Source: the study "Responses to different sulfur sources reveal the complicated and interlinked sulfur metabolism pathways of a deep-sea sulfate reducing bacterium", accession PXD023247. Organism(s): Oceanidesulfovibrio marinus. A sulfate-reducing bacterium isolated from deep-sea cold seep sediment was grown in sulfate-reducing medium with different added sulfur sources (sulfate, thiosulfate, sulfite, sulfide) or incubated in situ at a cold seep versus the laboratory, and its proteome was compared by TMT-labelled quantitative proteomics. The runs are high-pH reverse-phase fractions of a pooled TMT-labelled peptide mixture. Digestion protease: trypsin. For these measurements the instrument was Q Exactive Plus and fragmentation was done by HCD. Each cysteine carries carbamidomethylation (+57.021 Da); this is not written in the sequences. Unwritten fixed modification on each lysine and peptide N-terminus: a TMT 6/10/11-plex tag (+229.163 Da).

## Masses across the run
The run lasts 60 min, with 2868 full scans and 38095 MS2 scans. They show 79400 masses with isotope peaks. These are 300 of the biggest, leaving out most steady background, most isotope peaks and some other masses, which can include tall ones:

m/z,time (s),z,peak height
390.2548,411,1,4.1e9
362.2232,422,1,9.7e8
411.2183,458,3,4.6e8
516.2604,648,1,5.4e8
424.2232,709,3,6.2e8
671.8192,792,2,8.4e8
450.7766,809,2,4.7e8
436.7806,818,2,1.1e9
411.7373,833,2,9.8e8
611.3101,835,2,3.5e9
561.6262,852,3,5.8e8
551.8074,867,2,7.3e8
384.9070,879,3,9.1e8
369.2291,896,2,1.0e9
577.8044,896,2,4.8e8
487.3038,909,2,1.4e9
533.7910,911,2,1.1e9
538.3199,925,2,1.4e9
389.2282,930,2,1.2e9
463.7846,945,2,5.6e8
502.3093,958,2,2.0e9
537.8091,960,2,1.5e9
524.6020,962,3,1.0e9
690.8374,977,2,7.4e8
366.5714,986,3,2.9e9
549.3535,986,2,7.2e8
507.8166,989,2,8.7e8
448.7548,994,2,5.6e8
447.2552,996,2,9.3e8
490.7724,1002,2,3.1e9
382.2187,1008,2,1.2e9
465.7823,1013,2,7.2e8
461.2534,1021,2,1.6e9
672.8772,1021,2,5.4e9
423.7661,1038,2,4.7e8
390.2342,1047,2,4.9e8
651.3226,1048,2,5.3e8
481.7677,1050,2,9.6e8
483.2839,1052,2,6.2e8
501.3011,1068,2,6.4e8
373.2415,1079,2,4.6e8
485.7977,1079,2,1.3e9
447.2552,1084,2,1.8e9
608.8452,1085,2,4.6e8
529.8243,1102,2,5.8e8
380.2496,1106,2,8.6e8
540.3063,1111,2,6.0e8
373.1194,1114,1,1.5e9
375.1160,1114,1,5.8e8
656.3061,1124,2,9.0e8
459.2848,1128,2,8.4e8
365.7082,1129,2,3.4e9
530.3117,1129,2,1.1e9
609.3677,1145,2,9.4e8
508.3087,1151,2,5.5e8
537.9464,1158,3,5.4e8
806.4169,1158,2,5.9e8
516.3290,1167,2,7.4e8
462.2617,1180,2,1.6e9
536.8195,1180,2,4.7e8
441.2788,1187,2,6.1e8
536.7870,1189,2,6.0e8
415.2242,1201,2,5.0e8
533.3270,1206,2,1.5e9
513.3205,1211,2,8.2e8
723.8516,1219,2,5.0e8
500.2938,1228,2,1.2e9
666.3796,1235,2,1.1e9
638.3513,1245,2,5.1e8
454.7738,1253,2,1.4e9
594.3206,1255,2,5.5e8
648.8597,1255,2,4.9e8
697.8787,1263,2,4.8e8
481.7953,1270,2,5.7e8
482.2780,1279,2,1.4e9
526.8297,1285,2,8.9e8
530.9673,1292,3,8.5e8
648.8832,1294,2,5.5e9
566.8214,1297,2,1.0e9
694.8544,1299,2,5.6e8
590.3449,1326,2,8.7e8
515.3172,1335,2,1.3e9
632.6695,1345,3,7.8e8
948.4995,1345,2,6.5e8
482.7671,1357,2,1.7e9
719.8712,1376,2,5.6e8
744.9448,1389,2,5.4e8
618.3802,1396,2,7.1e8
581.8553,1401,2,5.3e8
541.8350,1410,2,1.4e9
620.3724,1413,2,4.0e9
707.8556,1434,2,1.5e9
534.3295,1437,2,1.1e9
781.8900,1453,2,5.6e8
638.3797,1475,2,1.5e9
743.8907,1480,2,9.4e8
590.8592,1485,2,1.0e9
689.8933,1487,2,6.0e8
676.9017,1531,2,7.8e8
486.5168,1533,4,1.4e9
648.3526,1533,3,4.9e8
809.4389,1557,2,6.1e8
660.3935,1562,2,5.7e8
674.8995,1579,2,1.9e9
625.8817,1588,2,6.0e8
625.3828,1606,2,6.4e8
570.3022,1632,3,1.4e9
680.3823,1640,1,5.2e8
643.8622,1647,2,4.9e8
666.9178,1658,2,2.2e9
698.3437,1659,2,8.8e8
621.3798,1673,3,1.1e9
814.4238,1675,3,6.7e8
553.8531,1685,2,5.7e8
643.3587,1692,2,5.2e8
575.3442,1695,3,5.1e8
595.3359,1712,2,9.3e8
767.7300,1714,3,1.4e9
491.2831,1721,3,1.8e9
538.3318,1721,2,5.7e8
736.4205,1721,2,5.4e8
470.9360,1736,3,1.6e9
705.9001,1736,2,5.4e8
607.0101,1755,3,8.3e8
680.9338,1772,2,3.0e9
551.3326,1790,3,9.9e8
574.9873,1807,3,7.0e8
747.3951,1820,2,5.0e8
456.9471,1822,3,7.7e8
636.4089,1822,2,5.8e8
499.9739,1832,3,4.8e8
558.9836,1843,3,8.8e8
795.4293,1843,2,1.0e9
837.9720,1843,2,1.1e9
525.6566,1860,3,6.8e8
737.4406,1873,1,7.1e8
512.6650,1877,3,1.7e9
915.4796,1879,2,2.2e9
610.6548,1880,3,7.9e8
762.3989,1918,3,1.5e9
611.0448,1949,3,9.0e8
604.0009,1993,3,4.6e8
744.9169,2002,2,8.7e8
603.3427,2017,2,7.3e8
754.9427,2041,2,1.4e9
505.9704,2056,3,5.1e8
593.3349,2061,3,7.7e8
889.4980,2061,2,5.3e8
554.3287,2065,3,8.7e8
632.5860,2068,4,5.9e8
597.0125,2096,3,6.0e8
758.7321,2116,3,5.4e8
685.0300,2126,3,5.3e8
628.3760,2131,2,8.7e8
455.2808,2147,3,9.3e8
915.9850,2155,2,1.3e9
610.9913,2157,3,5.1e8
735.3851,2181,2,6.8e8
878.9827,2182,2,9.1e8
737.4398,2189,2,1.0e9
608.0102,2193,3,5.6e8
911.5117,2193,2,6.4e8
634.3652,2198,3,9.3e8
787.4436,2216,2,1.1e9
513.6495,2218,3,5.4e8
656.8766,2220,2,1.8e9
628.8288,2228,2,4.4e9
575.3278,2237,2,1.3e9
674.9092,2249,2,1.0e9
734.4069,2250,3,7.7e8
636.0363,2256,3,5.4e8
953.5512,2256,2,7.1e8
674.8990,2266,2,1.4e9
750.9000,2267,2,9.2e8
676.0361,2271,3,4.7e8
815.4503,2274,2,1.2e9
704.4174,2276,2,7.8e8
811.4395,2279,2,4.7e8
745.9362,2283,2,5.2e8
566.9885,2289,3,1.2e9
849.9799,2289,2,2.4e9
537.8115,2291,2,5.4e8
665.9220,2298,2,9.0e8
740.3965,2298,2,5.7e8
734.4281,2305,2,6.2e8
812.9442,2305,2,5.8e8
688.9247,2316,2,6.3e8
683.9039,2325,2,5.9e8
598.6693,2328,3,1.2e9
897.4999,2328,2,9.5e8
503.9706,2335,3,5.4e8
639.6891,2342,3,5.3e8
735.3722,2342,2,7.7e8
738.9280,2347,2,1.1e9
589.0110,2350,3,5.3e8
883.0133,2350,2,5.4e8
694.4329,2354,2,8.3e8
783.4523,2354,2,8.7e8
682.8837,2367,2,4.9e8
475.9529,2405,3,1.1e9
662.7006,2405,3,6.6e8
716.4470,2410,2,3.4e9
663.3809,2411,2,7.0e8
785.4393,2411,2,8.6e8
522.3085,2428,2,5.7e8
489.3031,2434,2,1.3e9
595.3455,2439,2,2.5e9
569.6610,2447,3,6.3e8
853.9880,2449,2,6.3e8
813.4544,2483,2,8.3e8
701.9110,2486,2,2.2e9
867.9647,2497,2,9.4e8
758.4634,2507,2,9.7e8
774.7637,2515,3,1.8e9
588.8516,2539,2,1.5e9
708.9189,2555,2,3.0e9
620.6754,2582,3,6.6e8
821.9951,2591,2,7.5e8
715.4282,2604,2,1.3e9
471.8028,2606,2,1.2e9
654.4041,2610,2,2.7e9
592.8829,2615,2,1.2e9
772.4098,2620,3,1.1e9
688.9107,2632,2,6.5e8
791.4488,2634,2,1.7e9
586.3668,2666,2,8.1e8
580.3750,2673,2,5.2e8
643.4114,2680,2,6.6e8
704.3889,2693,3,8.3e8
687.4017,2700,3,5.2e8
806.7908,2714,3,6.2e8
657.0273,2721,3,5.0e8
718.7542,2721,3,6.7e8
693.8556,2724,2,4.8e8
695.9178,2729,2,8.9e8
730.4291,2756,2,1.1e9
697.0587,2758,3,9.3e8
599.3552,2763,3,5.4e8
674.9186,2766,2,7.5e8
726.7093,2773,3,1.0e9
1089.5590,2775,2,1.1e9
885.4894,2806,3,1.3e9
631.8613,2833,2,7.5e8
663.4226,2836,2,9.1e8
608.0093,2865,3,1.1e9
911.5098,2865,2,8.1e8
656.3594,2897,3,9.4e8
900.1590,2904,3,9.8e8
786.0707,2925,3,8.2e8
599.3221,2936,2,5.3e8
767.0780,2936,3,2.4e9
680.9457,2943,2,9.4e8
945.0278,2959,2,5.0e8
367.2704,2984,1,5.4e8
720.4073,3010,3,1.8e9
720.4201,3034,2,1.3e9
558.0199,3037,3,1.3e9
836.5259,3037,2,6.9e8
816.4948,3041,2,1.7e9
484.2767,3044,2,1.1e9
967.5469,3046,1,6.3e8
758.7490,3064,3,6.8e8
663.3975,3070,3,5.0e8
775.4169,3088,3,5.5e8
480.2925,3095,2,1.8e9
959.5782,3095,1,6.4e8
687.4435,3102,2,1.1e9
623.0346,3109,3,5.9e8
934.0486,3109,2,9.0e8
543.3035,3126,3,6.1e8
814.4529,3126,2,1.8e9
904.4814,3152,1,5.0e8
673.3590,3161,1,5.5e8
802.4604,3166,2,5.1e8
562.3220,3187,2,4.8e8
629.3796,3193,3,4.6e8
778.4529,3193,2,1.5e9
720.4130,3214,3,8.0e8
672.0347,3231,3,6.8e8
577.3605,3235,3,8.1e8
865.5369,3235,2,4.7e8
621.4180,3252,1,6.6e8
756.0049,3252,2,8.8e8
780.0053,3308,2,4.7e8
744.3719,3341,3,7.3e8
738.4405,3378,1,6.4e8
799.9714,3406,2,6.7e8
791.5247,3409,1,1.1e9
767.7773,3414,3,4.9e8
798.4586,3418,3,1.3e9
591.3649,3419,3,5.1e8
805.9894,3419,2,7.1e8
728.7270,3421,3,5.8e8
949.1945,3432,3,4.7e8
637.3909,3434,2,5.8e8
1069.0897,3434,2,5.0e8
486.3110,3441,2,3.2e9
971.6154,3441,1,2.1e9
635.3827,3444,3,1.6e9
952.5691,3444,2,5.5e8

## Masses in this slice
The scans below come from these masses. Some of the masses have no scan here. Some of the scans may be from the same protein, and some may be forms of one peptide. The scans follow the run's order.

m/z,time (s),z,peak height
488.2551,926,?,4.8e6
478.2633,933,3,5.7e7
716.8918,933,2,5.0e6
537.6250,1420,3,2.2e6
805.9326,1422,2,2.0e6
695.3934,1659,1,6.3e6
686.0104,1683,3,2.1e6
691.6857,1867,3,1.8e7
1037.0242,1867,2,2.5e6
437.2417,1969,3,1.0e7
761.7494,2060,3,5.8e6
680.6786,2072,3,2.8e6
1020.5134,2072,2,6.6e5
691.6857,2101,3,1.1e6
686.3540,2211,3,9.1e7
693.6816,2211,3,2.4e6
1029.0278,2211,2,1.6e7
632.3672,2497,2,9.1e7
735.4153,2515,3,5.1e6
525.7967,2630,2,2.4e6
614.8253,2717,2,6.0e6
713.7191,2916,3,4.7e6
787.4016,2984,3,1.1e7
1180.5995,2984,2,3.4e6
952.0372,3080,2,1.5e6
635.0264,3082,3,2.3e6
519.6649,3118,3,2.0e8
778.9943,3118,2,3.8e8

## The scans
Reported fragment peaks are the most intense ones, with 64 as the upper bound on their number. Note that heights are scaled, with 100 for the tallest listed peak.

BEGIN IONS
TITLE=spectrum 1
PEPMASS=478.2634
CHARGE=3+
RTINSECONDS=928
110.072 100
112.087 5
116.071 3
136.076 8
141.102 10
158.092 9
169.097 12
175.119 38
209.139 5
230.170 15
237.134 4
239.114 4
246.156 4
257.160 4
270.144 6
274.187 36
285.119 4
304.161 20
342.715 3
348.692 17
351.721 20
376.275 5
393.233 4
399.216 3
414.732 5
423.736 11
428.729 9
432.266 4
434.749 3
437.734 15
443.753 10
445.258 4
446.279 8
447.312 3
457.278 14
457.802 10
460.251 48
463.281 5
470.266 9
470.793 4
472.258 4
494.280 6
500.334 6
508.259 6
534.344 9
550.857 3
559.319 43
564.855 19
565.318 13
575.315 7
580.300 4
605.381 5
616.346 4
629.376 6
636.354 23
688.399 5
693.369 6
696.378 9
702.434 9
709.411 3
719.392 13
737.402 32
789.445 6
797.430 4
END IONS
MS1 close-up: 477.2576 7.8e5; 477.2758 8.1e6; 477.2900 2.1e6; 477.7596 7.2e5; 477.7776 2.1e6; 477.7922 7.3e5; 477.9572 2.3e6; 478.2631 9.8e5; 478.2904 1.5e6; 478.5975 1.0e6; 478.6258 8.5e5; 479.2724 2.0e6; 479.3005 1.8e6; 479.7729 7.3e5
Assignment: YTAATHVGEVR
Assignment confidence: 99%
Ion assignments: Imm-H 110.07 | Imm-R-NH3 112.09 | Imm-Y 136.08 | y1-NH3 158.09 | y1 175.12 | internal-HV-CO 209.14 | cleaved tag 230.17 | internal-HV 237.13 | internal-TH 239.11 | y2-NH3 257.16 | y2 274.19 | y6^2 348.69 | b1 393.23 | y7^2 399.22 | b6-H2O^2 428.73 | b6^2 437.73 | y4 460.25 | parent-H2O^3 472.26 | b2 494.28 | y5 559.32 | b3 565.32 | b9^2 580.30 | b4 636.35 | y6 696.38 | a5 709.41 | b5-H2O 719.39 | b5 737.40 | y7 797.43

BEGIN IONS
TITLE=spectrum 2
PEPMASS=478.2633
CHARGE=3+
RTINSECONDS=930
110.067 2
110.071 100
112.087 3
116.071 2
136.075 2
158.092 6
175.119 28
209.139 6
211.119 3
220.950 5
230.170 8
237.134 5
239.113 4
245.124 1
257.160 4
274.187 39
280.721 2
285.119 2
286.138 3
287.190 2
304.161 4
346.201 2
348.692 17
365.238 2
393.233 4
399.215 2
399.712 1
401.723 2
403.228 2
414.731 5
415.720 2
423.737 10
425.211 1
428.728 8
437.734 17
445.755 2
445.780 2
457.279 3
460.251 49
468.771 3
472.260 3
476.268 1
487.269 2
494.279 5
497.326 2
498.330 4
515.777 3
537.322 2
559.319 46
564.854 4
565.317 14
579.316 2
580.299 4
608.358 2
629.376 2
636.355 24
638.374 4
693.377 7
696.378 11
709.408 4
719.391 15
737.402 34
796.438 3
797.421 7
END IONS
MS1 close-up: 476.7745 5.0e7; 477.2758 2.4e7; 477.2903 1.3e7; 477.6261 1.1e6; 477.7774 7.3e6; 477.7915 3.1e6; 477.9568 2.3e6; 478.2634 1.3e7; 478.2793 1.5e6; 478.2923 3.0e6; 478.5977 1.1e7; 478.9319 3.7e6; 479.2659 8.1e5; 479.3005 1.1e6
Same precursor as scan 1 and at about the same time. Recurring here: scan 1's y1, y2, y4, y5, y6, y6^2, y7 and y7^2.
Assignment: YTAATHVGEVR
Assignment confidence: 99%
Ion assignments: Imm-H 110.07 | Imm-R-NH3 112.09 | Imm-Y 136.08 | y1-NH3 158.09 | y1 175.12 | internal-HV-CO 209.14 | internal-TH-CO 211.12 | cleaved tag 230.17 | internal-HV 237.13 | internal-TH 239.11 | y2-NH3 257.16 | y2 274.19 | internal-VGE 286.14 | y6^2 348.69 | a1 365.24 | b1 393.23 | y7^2 399.22 | y3 403.23 | b6-H2O^2 428.73 | b6^2 437.73 | y4 460.25 | parent-H2O^3 472.26 | b2-H2O 476.27 | b7^2 487.27 | b2 494.28 | b8^2 515.78 | a3 537.32 | y5 559.32 | b3 565.32 | b9^2 580.30 | a4 608.36 | b4 636.36 | y6 696.38 | a5 709.41 | b5-H2O 719.39 | b5 737.40 | y7 797.42

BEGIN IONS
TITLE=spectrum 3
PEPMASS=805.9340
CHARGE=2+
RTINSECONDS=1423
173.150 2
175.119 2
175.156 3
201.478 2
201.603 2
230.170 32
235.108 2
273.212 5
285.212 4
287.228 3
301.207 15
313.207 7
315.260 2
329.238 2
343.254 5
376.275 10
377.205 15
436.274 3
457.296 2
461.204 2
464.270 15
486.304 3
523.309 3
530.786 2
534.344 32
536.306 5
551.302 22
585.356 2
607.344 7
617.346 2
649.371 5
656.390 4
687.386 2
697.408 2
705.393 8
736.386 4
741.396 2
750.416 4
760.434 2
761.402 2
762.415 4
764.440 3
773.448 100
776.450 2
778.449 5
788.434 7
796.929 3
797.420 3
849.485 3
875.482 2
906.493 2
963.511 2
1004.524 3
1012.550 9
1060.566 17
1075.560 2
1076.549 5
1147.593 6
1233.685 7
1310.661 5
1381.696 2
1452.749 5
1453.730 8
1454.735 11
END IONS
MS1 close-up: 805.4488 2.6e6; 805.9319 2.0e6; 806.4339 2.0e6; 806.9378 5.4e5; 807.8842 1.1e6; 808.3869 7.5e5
Assignment: AYSPGVAEACK
Assignment confidence: 99%
Ion assignments: cleaved tag 230.17 | a1 273.21 | b1 301.21 | y1 376.28 | a2 436.27 | b2 464.27 | a3 523.31 | y8^2 530.79 | y2 536.31 | b3 551.30 | y3 607.34 | y4 736.39 | parent-H2O^2 796.93 | parent-NH3^2 797.42 | b7 875.48 | y6 906.49 | y7 963.51 | b8 1004.52 | y8 1060.57 | b9 1075.56 | y9 1147.59 | y10 1310.66

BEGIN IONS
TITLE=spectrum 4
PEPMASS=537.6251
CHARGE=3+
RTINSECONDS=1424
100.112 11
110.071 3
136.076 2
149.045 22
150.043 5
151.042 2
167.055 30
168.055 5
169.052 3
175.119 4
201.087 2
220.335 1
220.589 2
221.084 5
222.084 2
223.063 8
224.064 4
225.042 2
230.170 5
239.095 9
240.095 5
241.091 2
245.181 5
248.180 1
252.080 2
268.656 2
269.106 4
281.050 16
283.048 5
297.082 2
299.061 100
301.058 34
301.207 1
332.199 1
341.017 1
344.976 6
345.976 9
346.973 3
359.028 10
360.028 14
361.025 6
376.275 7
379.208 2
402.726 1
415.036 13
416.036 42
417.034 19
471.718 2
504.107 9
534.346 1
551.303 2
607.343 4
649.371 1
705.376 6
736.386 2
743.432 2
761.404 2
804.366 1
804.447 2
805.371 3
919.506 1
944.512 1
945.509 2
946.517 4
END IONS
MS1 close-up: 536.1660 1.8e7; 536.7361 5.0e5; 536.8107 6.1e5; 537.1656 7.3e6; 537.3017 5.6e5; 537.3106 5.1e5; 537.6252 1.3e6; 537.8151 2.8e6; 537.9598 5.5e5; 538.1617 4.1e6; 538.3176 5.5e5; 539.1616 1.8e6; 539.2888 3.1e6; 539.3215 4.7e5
Same neutral mass as scan 3, in a different charge state and at about the same time. Shared peaks include that scan's b1, b3, y1, y3 and y4.
Assignment: AYSPGVAEACK
Assignment confidence: 90%
Ion assignments: Imm-Y 136.08 | cleaved tag 230.17 | y2^2 268.66 | b1 301.21 | y1 376.28 | b3 551.30 | y3 607.34 | b5 705.38 | y4 736.39 | b6 804.45 | y7-H2O 945.51

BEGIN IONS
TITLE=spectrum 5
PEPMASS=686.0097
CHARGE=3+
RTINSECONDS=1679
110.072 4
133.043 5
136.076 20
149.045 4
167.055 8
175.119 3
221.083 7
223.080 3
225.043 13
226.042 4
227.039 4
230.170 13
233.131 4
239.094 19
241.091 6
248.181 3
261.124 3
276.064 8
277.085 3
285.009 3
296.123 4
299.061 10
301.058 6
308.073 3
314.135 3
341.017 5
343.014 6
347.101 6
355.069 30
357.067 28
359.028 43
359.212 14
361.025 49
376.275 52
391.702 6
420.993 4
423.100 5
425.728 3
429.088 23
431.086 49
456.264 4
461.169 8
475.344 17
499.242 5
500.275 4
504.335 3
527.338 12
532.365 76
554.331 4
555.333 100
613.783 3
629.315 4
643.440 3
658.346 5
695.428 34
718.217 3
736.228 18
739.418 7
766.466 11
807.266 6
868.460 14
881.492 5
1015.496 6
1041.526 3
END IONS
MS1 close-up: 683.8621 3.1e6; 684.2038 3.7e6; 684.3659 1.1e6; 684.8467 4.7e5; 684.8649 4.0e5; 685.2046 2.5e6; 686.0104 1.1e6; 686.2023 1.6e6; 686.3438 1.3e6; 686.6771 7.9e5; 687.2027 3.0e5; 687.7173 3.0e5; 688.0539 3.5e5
Assignment: EPVPSEM[+15.9949]CDAYGVK
Assignment confidence: 99%
Ion assignments: Imm-C(cam) 133.04 | Imm-Y 136.08 | cleaved tag 230.17 | internal-CD 276.06 | internal-EM[+15.9949] 277.09 | internal-PSE-H2O 296.12 | internal-M[+15.9949]C 308.07 | internal-PSE 314.14 | internal-CDA 347.10 | b1 359.21 | y1 376.28 | internal-M[+15.9949]CD 423.10 | b2 456.26 | internal-PSEM[+15.9949] 461.17 | y2 475.34 | a3 527.34 | y3 532.37 | b3 555.33 | y4 695.43 | internal-PSEM[+15.9949]CD 736.23 | b5 739.42 | y5 766.47 | b6 868.46 | y6 881.49 | b7 1015.50 | y7 1041.53

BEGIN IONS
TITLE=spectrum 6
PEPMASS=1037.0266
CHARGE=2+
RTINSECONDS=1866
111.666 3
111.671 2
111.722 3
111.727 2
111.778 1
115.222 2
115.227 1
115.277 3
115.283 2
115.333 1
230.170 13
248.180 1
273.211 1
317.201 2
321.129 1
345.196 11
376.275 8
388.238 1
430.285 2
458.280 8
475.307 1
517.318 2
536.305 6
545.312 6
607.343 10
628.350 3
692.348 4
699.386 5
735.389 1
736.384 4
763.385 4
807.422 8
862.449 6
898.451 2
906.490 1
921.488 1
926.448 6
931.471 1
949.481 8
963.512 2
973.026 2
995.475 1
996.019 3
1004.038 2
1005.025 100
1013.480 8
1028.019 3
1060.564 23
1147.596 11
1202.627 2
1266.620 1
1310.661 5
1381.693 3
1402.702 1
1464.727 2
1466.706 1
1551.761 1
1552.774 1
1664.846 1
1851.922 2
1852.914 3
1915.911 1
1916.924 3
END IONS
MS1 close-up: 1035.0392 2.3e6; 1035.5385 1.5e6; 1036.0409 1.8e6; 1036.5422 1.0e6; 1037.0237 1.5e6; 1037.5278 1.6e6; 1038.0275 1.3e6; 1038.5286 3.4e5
Against scan 4, the neutral mass is about 462.19 Da heavier. Recurring here: scan 4's y1, y3 and y4. Shifted by that mass: that scan's b1 to 763.39 (b5 here), b3 to 1013.48 (b7 here), b6 to 1266.62 (b10 here).
Assignment: DLSM[+15.9949]AYSPGVAEACK
Assignment confidence: 99%
Ion assignments: cleaved tag 230.17 | a1 317.20 | b1 345.20 | y1 376.28 | a2 430.29 | b2 458.28 | a3 517.32 | y2 536.31 | b3 545.31 | y3 607.34 | b4-CH4SO 628.35 | b4 692.35 | b5-CH4SO 699.39 | a5 735.39 | y4 736.38 | b5 763.39 | y5 807.42 | b6-CH4SO 862.45 | a6 898.45 | y6 906.49 | b6 926.45 | b7-CH4SO 949.48 | y7 963.51 | b7-H2O 995.48 | parent-CH4SO^2 1005.03 | b7 1013.48 | parent-H2O^2 1028.02 | y8 1060.56 | y9 1147.60 | b10-CH4SO 1202.63 | b10 1266.62 | y10 1310.66 | y11 1381.69 | b12-CH4SO 1402.70 | y12-CH4SO 1464.73 | b12 1466.71 | y13-CH4SO 1551.76 | y13-CH4SO M+1 1552.77 | y14-CH4SO 1664.85

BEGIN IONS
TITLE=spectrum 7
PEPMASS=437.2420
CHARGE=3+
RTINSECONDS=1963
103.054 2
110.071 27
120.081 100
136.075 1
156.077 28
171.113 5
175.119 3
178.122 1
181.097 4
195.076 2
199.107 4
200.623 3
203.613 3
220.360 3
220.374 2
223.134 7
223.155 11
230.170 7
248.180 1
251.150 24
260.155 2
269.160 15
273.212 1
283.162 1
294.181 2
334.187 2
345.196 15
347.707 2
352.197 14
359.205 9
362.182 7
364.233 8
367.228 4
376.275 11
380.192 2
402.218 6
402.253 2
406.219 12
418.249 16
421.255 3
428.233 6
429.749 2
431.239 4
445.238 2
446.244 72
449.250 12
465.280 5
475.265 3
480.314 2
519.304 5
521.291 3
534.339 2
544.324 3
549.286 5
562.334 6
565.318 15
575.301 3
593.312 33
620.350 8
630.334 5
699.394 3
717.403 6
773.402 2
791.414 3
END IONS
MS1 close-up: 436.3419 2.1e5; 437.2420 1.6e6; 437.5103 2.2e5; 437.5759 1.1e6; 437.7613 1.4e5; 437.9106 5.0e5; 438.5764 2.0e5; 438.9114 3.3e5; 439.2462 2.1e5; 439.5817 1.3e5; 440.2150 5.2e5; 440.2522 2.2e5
Assignment: DTFPTIHIH
Assignment confidence: 99%
Ion assignments: Imm-H 110.07 | Imm-F 120.08 | y1 156.08 | internal-PT-CO 171.11 | internal-PT-H2O 181.10 | internal-PT 199.11 | y3^2 203.61 | cleaved tag 230.17 | y2-H2O 251.15 | y4^2 260.16 | y2 269.16 | internal-TIH-H2O 334.19 | b1 345.20 | internal-TIH 352.20 | y6^2 359.21 | internal-IHI 364.23 | y3 406.22 | a2 418.25 | b2-H2O 428.23 | parent-H2O^3 431.24 | b2 446.24 | internal-PTIH 449.25 | internal-TIHI 465.28 | y4 519.30 | internal-PTIHI 562.33 | a3 565.32 | b3-H2O 575.30 | b3 593.31 | y5 620.35 | y6-H2O 699.39 | y6 717.40 | b5-H2O 773.40 | b5 791.41

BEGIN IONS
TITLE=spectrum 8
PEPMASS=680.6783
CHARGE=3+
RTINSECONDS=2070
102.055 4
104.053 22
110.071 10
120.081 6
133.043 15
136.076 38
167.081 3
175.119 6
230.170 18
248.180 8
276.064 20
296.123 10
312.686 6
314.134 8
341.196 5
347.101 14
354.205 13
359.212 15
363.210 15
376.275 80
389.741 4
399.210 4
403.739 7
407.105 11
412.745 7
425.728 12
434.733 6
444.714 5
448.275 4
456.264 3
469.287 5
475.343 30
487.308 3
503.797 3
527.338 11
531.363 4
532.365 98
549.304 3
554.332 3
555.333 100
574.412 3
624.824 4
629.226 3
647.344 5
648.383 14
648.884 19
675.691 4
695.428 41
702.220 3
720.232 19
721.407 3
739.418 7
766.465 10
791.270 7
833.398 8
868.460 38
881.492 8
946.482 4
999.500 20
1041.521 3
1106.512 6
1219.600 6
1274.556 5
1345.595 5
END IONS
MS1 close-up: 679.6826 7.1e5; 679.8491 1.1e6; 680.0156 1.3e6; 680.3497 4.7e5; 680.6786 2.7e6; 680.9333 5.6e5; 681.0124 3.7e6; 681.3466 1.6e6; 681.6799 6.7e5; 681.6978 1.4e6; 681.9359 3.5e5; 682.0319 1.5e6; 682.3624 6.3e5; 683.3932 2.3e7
Compared with scan 5, the neutral mass is about 15.99 Da lighter. The peaks in common include scan 5's b6, y1, y2, y3, y4, y5, y6 and y7. Shifted by that mass: scan 5's b7 to 999.50.
Assignment: EPVPSEMCDAYGVK
Assignment confidence: 99%
Ion assignments: Imm-E 102.06 | Imm-M 104.05 | Imm-C(cam) 133.04 | Imm-Y 136.08 | cleaved tag 230.17 | internal-CD 276.06 | internal-PSE-H2O 296.12 | internal-PSE 314.13 | internal-CDA 347.10 | b1 359.21 | y1 376.28 | internal-MCD 407.11 | b2 456.26 | y2 475.34 | a3 527.34 | y3 532.37 | b3 555.33 | y4 695.43 | internal-PSEMCD 720.23 | b5-H2O 721.41 | b5 739.42 | y5 766.47 | b6 868.46 | y6 881.49 | b7 999.50 | y7 1041.52 | b9 1274.56 | b10 1345.60

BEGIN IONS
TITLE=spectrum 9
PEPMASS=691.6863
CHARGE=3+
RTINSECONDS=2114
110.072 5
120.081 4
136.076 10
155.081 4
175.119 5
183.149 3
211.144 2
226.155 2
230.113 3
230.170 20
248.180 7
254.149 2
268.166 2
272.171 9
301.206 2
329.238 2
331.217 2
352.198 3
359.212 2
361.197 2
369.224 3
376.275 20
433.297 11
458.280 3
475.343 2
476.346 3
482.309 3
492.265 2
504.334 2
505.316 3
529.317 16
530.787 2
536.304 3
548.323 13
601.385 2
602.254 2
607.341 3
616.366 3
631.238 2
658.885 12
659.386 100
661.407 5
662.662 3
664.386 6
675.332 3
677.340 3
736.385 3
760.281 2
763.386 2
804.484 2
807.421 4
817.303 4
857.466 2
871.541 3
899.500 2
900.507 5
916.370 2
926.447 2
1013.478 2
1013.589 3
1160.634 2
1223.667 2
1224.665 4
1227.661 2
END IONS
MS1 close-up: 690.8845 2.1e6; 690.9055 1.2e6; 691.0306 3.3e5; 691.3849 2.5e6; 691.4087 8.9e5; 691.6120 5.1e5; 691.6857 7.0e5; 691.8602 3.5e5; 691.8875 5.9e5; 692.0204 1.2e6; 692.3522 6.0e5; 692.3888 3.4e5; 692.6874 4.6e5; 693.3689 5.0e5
The same neutral mass as scan 6, in a different charge state, but 4 min later. Shared peaks include that scan's b5, b6, b7, y1, y2, y3, y4 and y5.
Assignment: DLSM[+15.9949]AYSPGVAEACK
Assignment confidence: 90%
Ion assignments: Imm-Y 136.08 | cleaved tag 230.17 | y1 376.28 | b2 458.28 | y8^2 530.79 | y2 536.30 | y3 607.34 | y4 736.39 | b5 763.39 | y5 807.42 | b6 926.45 | b7 1013.48

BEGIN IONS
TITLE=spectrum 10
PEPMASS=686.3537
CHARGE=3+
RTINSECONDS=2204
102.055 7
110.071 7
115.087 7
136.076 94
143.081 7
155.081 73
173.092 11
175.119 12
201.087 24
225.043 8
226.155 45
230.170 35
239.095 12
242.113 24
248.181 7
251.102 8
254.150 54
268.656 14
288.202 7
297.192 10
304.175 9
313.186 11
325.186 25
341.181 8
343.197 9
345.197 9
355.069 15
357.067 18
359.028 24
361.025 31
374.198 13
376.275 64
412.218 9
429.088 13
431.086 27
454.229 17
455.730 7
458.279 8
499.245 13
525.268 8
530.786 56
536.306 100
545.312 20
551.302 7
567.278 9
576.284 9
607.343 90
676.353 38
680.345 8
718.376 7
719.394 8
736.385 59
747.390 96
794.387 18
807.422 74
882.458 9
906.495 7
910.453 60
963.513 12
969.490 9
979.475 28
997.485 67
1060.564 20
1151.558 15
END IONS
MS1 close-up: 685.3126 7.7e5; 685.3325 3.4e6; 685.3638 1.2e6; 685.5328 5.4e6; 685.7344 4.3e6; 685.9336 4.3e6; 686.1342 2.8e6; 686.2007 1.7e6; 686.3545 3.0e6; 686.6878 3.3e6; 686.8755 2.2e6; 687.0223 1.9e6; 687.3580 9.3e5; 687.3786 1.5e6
Compared with scan 9, this peptide measures about 16.00 Da lighter. The peaks in common include scan 9's b2, y1, y2, y3, y4, y5 and y8^2. Moved by the same mass: scan 9's b5 to 747.39, b6 to 910.45, b7 to 997.49.
Assignment: DLSMAYSPGVAEACK
Assignment confidence: 99%
Ion assignments: Imm-E 102.06 | Imm-Y 136.08 | internal-PG 155.08 | internal-AE-CO 173.09 | internal-AE 201.09 | cleaved tag 230.17 | internal-SPG 242.11 | internal-YS 251.10 | internal-PGV 254.15 | y2^2 268.66 | y3^2 304.18 | internal-PGVA 325.19 | internal-SPGV 341.18 | b1 345.20 | y1 376.28 | internal-PGVAE 454.23 | b2 458.28 | internal-PGVAEA 525.27 | y8^2 530.79 | y2 536.31 | b3 545.31 | y3 607.34 | b4 676.35 | parent-H2O^3 680.35 | y4-H2O 718.38 | a5 719.39 | y4 736.39 | b5 747.39 | y5 807.42 | a6 882.46 | y6 906.50 | b6 910.45 | y7 963.51 | a7 969.49 | b7-H2O 979.48 | b7 997.49 | y8 1060.56 | b9 1151.56

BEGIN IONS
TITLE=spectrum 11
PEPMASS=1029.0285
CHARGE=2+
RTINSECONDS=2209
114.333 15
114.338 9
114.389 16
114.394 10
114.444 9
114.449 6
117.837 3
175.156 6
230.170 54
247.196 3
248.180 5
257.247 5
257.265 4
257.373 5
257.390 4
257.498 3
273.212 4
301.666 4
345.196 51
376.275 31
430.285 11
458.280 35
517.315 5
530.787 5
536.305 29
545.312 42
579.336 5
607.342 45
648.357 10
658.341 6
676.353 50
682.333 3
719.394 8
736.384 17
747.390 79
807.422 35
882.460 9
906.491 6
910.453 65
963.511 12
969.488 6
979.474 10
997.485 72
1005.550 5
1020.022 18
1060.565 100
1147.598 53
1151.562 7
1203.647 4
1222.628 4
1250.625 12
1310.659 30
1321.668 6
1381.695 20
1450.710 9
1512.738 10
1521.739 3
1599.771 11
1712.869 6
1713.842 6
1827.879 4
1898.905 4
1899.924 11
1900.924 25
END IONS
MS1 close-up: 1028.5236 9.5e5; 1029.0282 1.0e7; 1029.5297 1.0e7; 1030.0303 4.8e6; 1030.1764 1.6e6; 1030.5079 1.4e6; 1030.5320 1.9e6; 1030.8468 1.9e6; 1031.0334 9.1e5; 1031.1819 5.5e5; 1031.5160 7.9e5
Same neutral mass as scan 10, at another charge and at about the same time. Shared peaks include scan 10's y2, y3, y4, y5, y6, y7, y8 and y8^2.
Assignment: DLSMAYSPGVAEACK
Assignment confidence: 99%
Ion assignments: cleaved tag 230.17 | b1 345.20 | y1 376.28 | a2 430.29 | b2 458.28 | a3 517.32 | y8^2 530.79 | y2 536.31 | b3 545.31 | y3 607.34 | a4 648.36 | b4-H2O 658.34 | b4 676.35 | a5 719.39 | y4 736.38 | b5 747.39 | y5 807.42 | a6 882.46 | y6 906.49 | b6 910.45 | y7 963.51 | a7 969.49 | b7-H2O 979.47 | b7 997.49 | parent-H2O^2 1020.02 | y8 1060.57 | y9 1147.60 | b9 1151.56 | a10 1222.63 | b10 1250.63 | y10 1310.66 | b11 1321.67 | y11 1381.70 | b12 1450.71 | y12 1512.74 | b13 1521.74 | y13 1599.77

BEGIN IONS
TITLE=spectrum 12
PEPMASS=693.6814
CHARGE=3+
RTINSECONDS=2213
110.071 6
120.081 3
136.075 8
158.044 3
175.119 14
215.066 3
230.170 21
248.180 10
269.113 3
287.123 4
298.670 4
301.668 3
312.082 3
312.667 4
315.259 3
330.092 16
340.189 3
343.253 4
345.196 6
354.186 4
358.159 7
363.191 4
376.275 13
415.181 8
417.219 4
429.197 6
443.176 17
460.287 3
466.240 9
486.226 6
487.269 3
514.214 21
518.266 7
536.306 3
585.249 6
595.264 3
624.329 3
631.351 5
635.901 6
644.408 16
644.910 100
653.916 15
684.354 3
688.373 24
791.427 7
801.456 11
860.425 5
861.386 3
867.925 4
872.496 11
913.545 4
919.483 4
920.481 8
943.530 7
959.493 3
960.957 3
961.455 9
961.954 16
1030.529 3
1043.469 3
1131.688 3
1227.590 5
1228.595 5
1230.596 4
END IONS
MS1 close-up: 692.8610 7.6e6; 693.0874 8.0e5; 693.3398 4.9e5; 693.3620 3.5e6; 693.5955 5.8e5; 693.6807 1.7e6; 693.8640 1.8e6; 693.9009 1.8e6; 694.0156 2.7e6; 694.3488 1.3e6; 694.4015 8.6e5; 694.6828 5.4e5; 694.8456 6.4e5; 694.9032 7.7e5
Assignment: none found

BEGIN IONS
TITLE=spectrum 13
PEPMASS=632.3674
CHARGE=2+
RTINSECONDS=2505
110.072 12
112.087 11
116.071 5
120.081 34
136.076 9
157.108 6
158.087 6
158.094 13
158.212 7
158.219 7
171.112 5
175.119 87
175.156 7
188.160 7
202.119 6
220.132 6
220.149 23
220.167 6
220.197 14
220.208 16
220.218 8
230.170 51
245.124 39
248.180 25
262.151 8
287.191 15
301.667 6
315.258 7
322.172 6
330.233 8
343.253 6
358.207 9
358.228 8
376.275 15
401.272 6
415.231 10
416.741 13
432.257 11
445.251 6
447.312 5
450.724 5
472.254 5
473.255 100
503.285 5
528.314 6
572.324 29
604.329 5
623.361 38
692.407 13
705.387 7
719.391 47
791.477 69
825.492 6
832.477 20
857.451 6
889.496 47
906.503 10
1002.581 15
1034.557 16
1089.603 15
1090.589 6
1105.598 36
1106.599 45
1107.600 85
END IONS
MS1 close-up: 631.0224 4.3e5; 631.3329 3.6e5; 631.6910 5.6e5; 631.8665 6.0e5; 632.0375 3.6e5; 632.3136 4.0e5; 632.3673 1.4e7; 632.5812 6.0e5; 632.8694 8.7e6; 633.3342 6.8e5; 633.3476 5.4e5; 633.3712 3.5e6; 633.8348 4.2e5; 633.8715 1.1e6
Assignment: GADVFLGLSR
Assignment confidence: 99%
Ion assignments: Imm-R-NH3 112.09 | Imm-F 120.08 | y1-H2O 157.11 | y1-NH3 158.09 | internal-LG 171.11 | y1 175.12 | cleaved tag 230.17 | y2-NH3 245.12 | y2 262.15 | b1 287.19 | a2 330.23 | y3-NH3 358.21 | b2 358.23 | y4-NH3 415.23 | y4 432.26 | b3 473.26 | y5-NH3 528.31 | b4 572.32 | parent-H2O^2 623.36 | y6 692.41 | b5 719.39 | y7 791.48 | b6 832.48 | b7 889.50 | y8 906.50 | b8 1002.58 | b9 1089.60

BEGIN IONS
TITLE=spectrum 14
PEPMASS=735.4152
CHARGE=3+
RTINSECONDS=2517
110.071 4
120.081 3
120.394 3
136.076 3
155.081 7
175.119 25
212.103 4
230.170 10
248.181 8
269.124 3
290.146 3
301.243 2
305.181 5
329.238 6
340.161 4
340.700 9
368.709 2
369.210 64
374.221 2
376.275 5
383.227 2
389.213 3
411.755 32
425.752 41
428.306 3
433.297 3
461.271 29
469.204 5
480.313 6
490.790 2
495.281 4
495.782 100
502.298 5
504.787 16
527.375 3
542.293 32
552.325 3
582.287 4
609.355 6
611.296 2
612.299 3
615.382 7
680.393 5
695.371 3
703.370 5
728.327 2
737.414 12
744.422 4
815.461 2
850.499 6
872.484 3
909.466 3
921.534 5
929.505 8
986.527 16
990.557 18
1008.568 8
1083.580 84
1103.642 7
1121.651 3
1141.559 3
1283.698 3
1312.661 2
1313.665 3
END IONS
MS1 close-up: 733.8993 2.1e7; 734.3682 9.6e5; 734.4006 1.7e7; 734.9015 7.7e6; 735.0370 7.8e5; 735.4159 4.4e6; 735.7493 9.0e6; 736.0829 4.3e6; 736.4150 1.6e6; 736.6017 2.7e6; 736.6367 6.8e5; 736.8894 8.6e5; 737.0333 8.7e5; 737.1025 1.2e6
Assignment: LHEAGLASIPGGGAEILVDR
Assignment confidence: 99%
Ion assignments: Imm-H 110.07 | internal-PG 155.08 | y1 175.12 | internal-PGG 212.10 | cleaved tag 230.17 | internal-PGGG 269.12 | y2 290.15 | b3^2 305.18 | internal-PGGGA 340.16 | b4^2 340.70 | b5^2 369.21 | y3 389.21 | b6^2 425.75 | b7^2 461.27 | internal-PGGGAE 469.20 | b2 480.31 | b8-H2O^2 495.78 | y4 502.30 | b8^2 504.79 | y11^2 542.29 | b9-H2O^2 552.33 | b3 609.36 | y5 615.38 | b4 680.39 | b5 737.41 | y6 744.42 | y7 815.46 | b6 850.50 | y8 872.48 | b7 921.53 | y9 929.51 | y10 986.53 | b8-H2O 990.56 | b8 1008.57 | y11 1083.58 | b9-H2O 1103.64 | b9 1121.65 | y13 1283.70

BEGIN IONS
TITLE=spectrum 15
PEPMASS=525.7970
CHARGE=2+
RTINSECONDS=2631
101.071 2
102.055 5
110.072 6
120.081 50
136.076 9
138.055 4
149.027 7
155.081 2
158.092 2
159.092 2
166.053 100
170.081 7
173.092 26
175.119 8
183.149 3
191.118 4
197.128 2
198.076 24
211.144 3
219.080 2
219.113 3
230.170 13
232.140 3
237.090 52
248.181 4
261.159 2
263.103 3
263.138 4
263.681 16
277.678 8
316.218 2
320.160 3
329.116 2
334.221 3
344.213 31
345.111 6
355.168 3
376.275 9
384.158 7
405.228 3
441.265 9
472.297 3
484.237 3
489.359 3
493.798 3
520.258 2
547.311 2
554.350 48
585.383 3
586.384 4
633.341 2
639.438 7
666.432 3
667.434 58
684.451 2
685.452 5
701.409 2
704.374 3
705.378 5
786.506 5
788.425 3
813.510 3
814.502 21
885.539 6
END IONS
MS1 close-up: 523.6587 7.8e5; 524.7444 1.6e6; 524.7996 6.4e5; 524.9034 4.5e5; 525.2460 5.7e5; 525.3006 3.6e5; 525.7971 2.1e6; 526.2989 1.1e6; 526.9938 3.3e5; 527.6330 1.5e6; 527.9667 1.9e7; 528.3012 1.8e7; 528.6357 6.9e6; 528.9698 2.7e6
Assignment: NPIIFAM[+15.9949]
Assignment confidence: 99%
Ion assignments: y1-CH4SO 102.06 | Imm-F 120.08 | y1 166.05 | y2-CH4SO 173.09 | internal-PI-CO 183.15 | internal-FA-CO 191.12 | internal-PI 211.14 | y2-H2O 219.08 | internal-FA 219.11 | cleaved tag 230.17 | y2 237.09 | internal-IF 261.16 | a1 316.22 | y3-CH4SO 320.16 | b1 344.21 | y3 384.16 | b2 441.27 | parent-CH4SO^2 493.80 | b3 554.35 | a4 639.44 | b4 667.43 | a5 786.51 | b5 814.50 | b6 885.54

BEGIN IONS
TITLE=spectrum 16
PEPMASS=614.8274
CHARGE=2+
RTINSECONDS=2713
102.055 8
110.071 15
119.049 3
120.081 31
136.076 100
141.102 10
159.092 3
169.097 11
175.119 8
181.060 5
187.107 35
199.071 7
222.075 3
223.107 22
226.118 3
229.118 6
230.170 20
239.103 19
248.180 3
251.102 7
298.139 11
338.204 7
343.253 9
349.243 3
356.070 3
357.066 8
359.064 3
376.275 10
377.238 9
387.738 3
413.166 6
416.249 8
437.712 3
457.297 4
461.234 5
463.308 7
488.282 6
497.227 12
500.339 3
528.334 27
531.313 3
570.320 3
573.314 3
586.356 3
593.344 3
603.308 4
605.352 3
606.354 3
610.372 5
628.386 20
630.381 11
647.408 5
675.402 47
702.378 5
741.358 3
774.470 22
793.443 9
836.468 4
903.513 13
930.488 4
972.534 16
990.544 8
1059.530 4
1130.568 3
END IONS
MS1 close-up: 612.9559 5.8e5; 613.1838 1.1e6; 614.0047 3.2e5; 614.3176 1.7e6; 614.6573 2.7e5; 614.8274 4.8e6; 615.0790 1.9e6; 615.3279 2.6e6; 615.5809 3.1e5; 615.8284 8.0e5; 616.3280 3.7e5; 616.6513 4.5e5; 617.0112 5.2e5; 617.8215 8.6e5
Assignment: INAFVESYG
Assignment confidence: 99%
Ion assignments: Imm-E 102.06 | Imm-F 120.08 | Imm-Y 136.08 | internal-SY-CO 223.11 | internal-VE 229.12 | cleaved tag 230.17 | y2 239.10 | internal-SY 251.10 | b1 343.25 | b2 457.30 | a3 500.34 | b3 528.33 | a4 647.41 | b4 675.40 | b5 774.47 | b6 903.51 | b7-H2O 972.53 | b7 990.54

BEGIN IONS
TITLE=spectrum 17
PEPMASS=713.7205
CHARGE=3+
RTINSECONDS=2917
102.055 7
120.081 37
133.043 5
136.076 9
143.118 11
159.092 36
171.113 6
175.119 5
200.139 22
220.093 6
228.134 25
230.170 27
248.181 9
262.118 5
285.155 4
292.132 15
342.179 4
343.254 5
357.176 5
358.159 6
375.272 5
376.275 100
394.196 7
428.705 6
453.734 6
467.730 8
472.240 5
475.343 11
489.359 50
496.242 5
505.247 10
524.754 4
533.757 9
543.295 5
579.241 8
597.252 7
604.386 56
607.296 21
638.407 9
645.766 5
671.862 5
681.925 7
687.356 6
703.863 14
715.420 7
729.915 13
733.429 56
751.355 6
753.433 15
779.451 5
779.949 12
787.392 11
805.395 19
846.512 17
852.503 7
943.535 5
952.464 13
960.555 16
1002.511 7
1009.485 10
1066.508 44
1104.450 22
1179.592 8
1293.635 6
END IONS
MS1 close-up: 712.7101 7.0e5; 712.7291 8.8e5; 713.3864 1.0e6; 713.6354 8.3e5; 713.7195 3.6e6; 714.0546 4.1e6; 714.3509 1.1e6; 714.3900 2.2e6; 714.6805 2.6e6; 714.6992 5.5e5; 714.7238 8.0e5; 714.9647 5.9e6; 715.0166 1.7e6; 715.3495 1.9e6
Assignment: TM[+15.9949]EPTFGGINLEDIK
Assignment confidence: 99%
Ion assignments: Imm-E 102.06 | Imm-F 120.08 | internal-GI-CO 143.12 | internal-GI 171.11 | internal-IN-CO 200.14 | internal-IN 228.13 | cleaved tag 230.17 | internal-FGG 262.12 | internal-GIN 285.16 | internal-GGIN 342.18 | internal-NLE 357.18 | internal-LED 358.16 | y1 376.28 | y2 489.36 | b3-CH4SO 543.30 | y3 604.39 | b3 607.30 | y4-H2O 715.42 | y4 733.43 | b5-H2O 787.39 | b5 805.40 | y5 846.51 | y6-NH3 943.54 | b6 952.46 | y6 960.56 | b8-CH4SO 1002.51 | b7 1009.49 | b8 1066.51 | b9 1179.59 | b10 1293.64

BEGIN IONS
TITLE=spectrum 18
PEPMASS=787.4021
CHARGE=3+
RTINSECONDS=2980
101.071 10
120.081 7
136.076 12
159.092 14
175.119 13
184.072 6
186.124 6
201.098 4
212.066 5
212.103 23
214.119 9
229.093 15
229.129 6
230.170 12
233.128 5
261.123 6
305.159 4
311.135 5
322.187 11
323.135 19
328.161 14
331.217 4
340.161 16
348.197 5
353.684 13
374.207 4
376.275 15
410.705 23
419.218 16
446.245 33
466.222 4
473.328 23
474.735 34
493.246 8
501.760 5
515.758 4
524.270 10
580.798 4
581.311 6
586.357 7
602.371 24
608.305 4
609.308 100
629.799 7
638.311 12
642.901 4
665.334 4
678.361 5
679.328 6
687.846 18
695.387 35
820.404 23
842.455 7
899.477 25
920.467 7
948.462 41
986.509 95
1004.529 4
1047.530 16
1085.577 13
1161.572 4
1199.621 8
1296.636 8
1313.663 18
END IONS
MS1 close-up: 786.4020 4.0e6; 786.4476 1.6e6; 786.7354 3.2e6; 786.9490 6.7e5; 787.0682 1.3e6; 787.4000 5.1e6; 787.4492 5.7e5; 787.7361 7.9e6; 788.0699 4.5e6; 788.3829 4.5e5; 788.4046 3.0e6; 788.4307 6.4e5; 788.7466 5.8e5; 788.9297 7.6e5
Assignment: TDYPNQVNNVSGFPYIFR
Assignment confidence: 99%
Ion assignments: Imm-Q 101.07 | Imm-F 120.08 | Imm-Y 136.08 | y1 175.12 | internal-VN-CO 186.12 | internal-NN-CO 201.10 | internal-PN 212.10 | internal-VN 214.12 | internal-NN 229.09 | cleaved tag 230.17 | internal-YP-CO 233.13 | internal-YP 261.12 | y2-NH3 305.16 | y2 322.19 | internal-VNN 328.16 | b1 331.22 | internal-PNQ 340.16 | y5^2 348.20 | internal-PYI 374.21 | b2 446.25 | a3 581.31 | b3 609.31 | y5-NH3 678.36 | y5 695.39 | b5 820.40 | y6 842.46 | y7 899.48 | a6 920.47 | b6 948.46 | y8 986.51 | b7 1047.53 | y9 1085.58 | b8 1161.57 | y10 1199.62 | y11-NH3 1296.64 | y11 1313.66

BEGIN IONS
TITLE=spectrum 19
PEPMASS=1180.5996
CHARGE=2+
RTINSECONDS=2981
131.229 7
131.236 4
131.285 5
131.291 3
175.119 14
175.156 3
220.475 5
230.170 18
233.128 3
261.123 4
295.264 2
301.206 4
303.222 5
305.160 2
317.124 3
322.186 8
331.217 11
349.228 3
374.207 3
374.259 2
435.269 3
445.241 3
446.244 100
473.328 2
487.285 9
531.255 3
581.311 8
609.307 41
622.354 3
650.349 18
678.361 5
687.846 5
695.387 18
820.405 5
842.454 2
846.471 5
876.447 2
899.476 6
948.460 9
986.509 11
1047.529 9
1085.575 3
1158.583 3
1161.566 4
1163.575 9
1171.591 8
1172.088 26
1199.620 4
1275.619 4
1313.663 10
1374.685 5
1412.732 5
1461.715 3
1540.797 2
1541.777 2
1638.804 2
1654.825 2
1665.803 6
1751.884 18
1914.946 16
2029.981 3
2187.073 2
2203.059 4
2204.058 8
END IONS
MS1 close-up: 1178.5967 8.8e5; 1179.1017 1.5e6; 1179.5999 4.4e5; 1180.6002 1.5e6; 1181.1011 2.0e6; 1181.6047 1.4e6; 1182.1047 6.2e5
Same neutral mass as scan 18, at another charge and at about the same time. Shared peaks include that scan's y2, y5, y6, y7, y8, y9, y10 and y11.
Assignment: TDYPNQVNNVSGFPYIFR
Assignment confidence: 99%
Ion assignments: y1 175.12 | cleaved tag 230.17 | internal-YP-CO 233.13 | internal-YP 261.12 | a1 303.22 | y2-NH3 305.16 | y2 322.19 | b1 331.22 | internal-PYI 374.21 | y3 435.27 | b2 446.24 | a3 581.31 | b3 609.31 | y5-NH3 678.36 | y5 695.39 | b5 820.41 | y6 842.45 | y15^2 876.45 | y7 899.48 | b6 948.46 | y8 986.51 | b7 1047.53 | y9 1085.58 | b8 1161.57 | parent-H2O^2 1171.59 | parent-NH3^2 1172.09 | y10 1199.62 | b9 1275.62 | y11 1313.66 | b10 1374.69 | y12 1412.73 | b11 1461.72 | y13 1540.80 | y14 1654.83 | b13 1665.80 | y15 1751.88 | y16 1914.95 | y17 2029.98

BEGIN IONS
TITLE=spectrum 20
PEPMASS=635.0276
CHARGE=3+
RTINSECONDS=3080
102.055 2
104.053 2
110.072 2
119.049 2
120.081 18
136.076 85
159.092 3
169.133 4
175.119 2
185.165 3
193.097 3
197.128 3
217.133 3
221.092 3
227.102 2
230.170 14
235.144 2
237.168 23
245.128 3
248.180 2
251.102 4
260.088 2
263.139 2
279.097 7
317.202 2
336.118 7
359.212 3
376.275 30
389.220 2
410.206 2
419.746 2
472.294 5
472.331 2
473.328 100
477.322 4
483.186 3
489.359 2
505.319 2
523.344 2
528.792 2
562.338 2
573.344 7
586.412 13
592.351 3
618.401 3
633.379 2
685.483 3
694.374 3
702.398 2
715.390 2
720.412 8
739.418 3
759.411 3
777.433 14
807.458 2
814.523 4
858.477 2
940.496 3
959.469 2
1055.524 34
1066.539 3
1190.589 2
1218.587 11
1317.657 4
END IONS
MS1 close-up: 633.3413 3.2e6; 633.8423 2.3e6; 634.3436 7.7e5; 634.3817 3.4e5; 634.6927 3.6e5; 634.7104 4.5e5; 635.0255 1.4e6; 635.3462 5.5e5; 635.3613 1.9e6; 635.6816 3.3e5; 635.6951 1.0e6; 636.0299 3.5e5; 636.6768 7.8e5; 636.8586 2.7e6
Assignment: ELTFGYDYVIPK
Assignment confidence: 99%
Ion assignments: Imm-E 102.06 | Imm-F 120.08 | Imm-Y 136.08 | internal-GY-CO 193.10 | internal-GY 221.09 | cleaved tag 230.17 | internal-YV-CO 235.14 | y2^2 237.17 | internal-YD-CO 251.10 | internal-YV 263.14 | internal-YD 279.10 | internal-GYD 336.12 | b1 359.21 | y1 376.28 | b2 472.29 | y2 473.33 | internal-FGYD 483.19 | b3 573.34 | y3 586.41 | y4 685.48 | b4-H2O 702.40 | b4 720.41 | b5 777.43 | b6 940.50 | b7 1055.52 | a8 1190.59 | b8 1218.59 | b9 1317.66

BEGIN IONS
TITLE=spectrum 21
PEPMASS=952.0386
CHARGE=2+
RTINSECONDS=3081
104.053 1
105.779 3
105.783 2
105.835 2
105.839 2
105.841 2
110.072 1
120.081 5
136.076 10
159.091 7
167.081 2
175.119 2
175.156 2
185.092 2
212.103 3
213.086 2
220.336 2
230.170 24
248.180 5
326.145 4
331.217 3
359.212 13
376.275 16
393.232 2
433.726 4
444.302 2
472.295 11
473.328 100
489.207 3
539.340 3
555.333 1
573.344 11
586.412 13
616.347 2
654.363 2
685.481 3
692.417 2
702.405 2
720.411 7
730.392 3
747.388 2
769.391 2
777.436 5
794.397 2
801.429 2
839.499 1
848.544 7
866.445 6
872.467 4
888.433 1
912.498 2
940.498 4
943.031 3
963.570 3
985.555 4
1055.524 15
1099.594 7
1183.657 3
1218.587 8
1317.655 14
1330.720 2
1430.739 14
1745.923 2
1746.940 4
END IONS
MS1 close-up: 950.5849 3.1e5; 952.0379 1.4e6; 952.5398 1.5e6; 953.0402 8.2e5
Same neutral mass as scan 20, at another charge and at about the same time. Shared peaks include that scan's b6, b7, b8, b9, y1, y2, y3 and y4.
Assignment: ELTFGYDYVIPK
Assignment confidence: 99%
Ion assignments: Imm-F 120.08 | Imm-Y 136.08 | cleaved tag 230.17 | a1 331.22 | b1 359.21 | y1 376.28 | a2 444.30 | b2 472.30 | y2 473.33 | b3-H2O 555.33 | b3 573.34 | y3 586.41 | y4 685.48 | a4 692.42 | b4-H2O 702.41 | b4 720.41 | b5 777.44 | y5 848.54 | a6 912.50 | b6 940.50 | parent-H2O^2 943.03 | y6 963.57 | b7 1055.52 | y8 1183.66 | b8 1218.59 | b9 1317.66 | y9 1330.72 | b10 1430.74

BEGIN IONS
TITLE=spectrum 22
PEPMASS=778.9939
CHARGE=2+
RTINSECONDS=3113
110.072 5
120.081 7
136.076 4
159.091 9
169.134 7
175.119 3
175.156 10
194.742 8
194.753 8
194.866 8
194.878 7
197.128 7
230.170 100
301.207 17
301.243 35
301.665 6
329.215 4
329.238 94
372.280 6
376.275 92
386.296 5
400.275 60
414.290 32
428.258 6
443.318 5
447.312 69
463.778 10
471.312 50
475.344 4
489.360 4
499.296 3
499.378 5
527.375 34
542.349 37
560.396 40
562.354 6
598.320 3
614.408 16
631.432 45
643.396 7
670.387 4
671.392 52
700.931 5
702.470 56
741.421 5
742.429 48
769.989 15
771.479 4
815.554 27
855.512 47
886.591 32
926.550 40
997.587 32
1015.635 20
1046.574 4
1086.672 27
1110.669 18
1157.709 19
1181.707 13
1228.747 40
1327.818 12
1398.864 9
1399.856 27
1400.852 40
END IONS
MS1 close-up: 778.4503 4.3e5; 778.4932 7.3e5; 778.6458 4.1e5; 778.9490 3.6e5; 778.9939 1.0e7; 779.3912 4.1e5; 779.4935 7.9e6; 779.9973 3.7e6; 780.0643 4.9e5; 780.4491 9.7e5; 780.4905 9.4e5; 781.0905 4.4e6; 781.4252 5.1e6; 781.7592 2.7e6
Assignment: VAAAEALAALAK
Assignment confidence: 99%
Ion assignments: cleaved tag 230.17 | a1 301.24 | b1 329.24 | a2 372.28 | y1 376.28 | b2 400.28 | a3 443.32 | y2 447.31 | b3 471.31 | b4 542.35 | y3 560.40 | y4-NH3 614.41 | y4 631.43 | a5 643.40 | b5 671.39 | y5 702.47 | b6 742.43 | parent-H2O^2 769.99 | y6 815.55 | b7 855.51 | y7 886.59 | b8 926.55 | b9 997.59 | y8 1015.64 | y9 1086.67 | b10 1110.67 | y10 1157.71 | b11 1181.71 | y11 1228.75

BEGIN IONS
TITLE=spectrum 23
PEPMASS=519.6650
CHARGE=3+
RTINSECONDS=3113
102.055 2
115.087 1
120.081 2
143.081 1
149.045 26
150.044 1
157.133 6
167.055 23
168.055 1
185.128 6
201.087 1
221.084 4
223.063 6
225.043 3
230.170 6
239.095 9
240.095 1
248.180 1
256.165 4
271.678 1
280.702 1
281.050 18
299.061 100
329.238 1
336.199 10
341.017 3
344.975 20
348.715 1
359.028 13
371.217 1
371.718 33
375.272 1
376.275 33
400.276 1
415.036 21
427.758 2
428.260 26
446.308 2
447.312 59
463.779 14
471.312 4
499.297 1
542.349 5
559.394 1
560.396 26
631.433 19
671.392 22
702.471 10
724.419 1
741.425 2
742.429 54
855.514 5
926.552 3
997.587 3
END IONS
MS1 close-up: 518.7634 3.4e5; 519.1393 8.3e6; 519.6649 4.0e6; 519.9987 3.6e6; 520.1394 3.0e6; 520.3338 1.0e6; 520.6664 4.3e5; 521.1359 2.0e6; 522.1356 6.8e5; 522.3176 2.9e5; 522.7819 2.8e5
Same neutral mass as scan 22, at another charge and at about the same time. Shared peaks include that scan's b7, b8, b9, y1, y2, y3, y4 and y5.
Assignment: VAAAEALAALAK
Assignment confidence: 99%
Ion assignments: Imm-E 102.06 | cleaved tag 230.17 | internal-ALA 256.17 | y3^2 280.70 | b1 329.24 | y1 376.28 | b2 400.28 | y2 447.31 | b3 471.31 | b4 542.35 | y3 560.40 | y4 631.43 | b5 671.39 | y5 702.47 | b6-H2O 724.42 | b6 742.43 | b7 855.51 | b8 926.55 | b9 997.59

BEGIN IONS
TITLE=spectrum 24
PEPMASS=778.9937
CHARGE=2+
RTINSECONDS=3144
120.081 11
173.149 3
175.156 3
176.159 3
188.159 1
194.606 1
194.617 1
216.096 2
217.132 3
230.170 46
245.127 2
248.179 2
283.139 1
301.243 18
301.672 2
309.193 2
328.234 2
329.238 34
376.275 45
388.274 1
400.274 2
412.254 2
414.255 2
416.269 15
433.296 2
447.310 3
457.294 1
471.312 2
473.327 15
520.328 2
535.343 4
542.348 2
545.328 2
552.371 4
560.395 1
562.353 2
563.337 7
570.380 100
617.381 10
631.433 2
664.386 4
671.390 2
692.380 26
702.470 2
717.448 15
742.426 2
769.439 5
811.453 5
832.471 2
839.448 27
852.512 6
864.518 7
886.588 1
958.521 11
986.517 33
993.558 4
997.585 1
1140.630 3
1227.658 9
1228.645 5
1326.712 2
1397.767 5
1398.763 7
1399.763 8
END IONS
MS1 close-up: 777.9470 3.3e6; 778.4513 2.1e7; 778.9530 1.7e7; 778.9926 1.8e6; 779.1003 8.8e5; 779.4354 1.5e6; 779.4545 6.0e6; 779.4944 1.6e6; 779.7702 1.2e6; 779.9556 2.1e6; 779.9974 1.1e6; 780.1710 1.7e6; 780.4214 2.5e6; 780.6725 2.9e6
The same neutral mass as scan 23, in a different charge state. Shared peaks include that scan's b5, b6, b9, y1, y2, y3, y4 and y5.
Assignment: VAAAEALAALAK
Assignment confidence: 99%
Ion assignments: cleaved tag 230.17 | a1 301.24 | b1 329.24 | y1 376.28 | b2 400.27 | y2 447.31 | b3 471.31 | b4 542.35 | y3 560.40 | y4 631.43 | b5 671.39 | y5 702.47 | b6 742.43 | y7 886.59 | b9 997.59

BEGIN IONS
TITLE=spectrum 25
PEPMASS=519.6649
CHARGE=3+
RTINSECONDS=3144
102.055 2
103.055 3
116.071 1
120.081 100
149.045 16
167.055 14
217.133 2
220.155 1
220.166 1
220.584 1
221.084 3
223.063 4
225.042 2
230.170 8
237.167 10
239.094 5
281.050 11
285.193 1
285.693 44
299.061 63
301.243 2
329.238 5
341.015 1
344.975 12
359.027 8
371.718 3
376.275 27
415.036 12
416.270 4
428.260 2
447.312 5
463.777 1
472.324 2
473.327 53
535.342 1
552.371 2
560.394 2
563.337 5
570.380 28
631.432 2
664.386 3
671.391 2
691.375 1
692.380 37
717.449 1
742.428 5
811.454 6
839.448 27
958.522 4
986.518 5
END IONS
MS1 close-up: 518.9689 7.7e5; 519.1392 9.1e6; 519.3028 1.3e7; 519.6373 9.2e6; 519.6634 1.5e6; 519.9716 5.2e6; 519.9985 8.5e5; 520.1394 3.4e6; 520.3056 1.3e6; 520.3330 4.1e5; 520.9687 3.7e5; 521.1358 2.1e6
Same neutral mass as scan 24, in a different charge state and at about the same time. Recurring here: that scan's b1, b5, b6, y1, y2, y3 and y4.
Assignment: VAAAEALAALAK
Assignment confidence: 90%
Ion assignments: Imm-E 102.06 | cleaved tag 230.17 | a1 301.24 | b1 329.24 | y1 376.28 | y2 447.31 | y3 560.39 | y4 631.43 | b5 671.39 | b6 742.43

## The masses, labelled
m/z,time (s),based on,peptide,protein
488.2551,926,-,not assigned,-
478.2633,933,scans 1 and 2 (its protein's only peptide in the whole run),YTAATHVGEVR,Serine/threonine-protein phosphatase (A0ABX6NFS0) (rests on one peptide)
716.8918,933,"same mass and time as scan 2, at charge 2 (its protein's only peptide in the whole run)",YTAATHVGEVR,Serine/threonine-protein phosphatase (A0ABX6NFS0) (rests on one peptide)
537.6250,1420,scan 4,AYSPGVAEACK,Malate dehydrogenase (A0A6P1ZBZ7)
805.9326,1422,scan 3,AYSPGVAEACK,Malate dehydrogenase (A0A6P1ZBZ7)
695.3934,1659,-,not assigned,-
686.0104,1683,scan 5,EPVPSEM[+15.9949]CDAYGVK,Malate dehydrogenase (A0A6P1ZBZ7)
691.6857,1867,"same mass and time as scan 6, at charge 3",DLSM[+15.9949]AYSPGVAEACK,Malate dehydrogenase (A0A6P1ZBZ7)
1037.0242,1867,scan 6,DLSM[+15.9949]AYSPGVAEACK,Malate dehydrogenase (A0A6P1ZBZ7)
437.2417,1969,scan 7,DTFPTIHIH,mqnC
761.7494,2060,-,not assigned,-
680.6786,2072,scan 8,EPVPSEMCDAYGVK,Malate dehydrogenase (A0A6P1ZBZ7)
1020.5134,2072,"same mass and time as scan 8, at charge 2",EPVPSEMCDAYGVK,Malate dehydrogenase (A0A6P1ZBZ7)
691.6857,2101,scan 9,DLSM[+15.9949]AYSPGVAEACK,Malate dehydrogenase (A0A6P1ZBZ7)
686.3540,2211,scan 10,DLSMAYSPGVAEACK,Malate dehydrogenase (A0A6P1ZBZ7)
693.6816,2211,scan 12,not assigned,-
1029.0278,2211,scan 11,DLSMAYSPGVAEACK,Malate dehydrogenase (A0A6P1ZBZ7)
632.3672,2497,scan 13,GADVFLGLSR,Malate dehydrogenase (A0A6P1ZBZ7)
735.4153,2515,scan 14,LHEAGLASIPGGGAEILVDR,mqnC
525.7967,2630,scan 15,NPIIFAM[+15.9949],Malate dehydrogenase (A0A6P1ZBZ7)
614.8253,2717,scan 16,INAFVESYG,Malate dehydrogenase (A0A6P1ZBZ7)
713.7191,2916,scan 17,TM[+15.9949]EPTFGGINLEDIK,Malate dehydrogenase (A0A6P1ZBZ7)
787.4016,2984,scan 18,TDYPNQVNNVSGFPYIFR,Malate dehydrogenase (A0A6P1ZBZ7)
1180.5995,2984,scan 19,TDYPNQVNNVSGFPYIFR,Malate dehydrogenase (A0A6P1ZBZ7)
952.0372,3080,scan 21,ELTFGYDYVIPK,Malate dehydrogenase (A0A6P1ZBZ7)
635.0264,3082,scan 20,ELTFGYDYVIPK,Malate dehydrogenase (A0A6P1ZBZ7)
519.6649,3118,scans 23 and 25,VAAAEALAALAK,Malate dehydrogenase (A0A6P1ZBZ7)
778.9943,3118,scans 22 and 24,VAAAEALAALAK,Malate dehydrogenase (A0A6P1ZBZ7)

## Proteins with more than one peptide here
- Scans 3, 4, 5, 6, 8, 9, 10, 11, 13, 15, 16, 17, 18, 19, 20, 21, 22, 23, 24 and 25: 10 peptides of Malate dehydrogenase (DQK91_21620, A0A6P1ZBZ7). These scans cover residues 34-48, 125-139, 253-262, 277-283, 309-326, 342-379 and 428-436 of its 436 residues.
- Scans 7 and 14: 2 peptides of Cyclic dehypoxanthine futalosine synthase (mqnC, A0ABX6NMS6). These scans cover residues 143-151 and 176-195 of its 381 residues.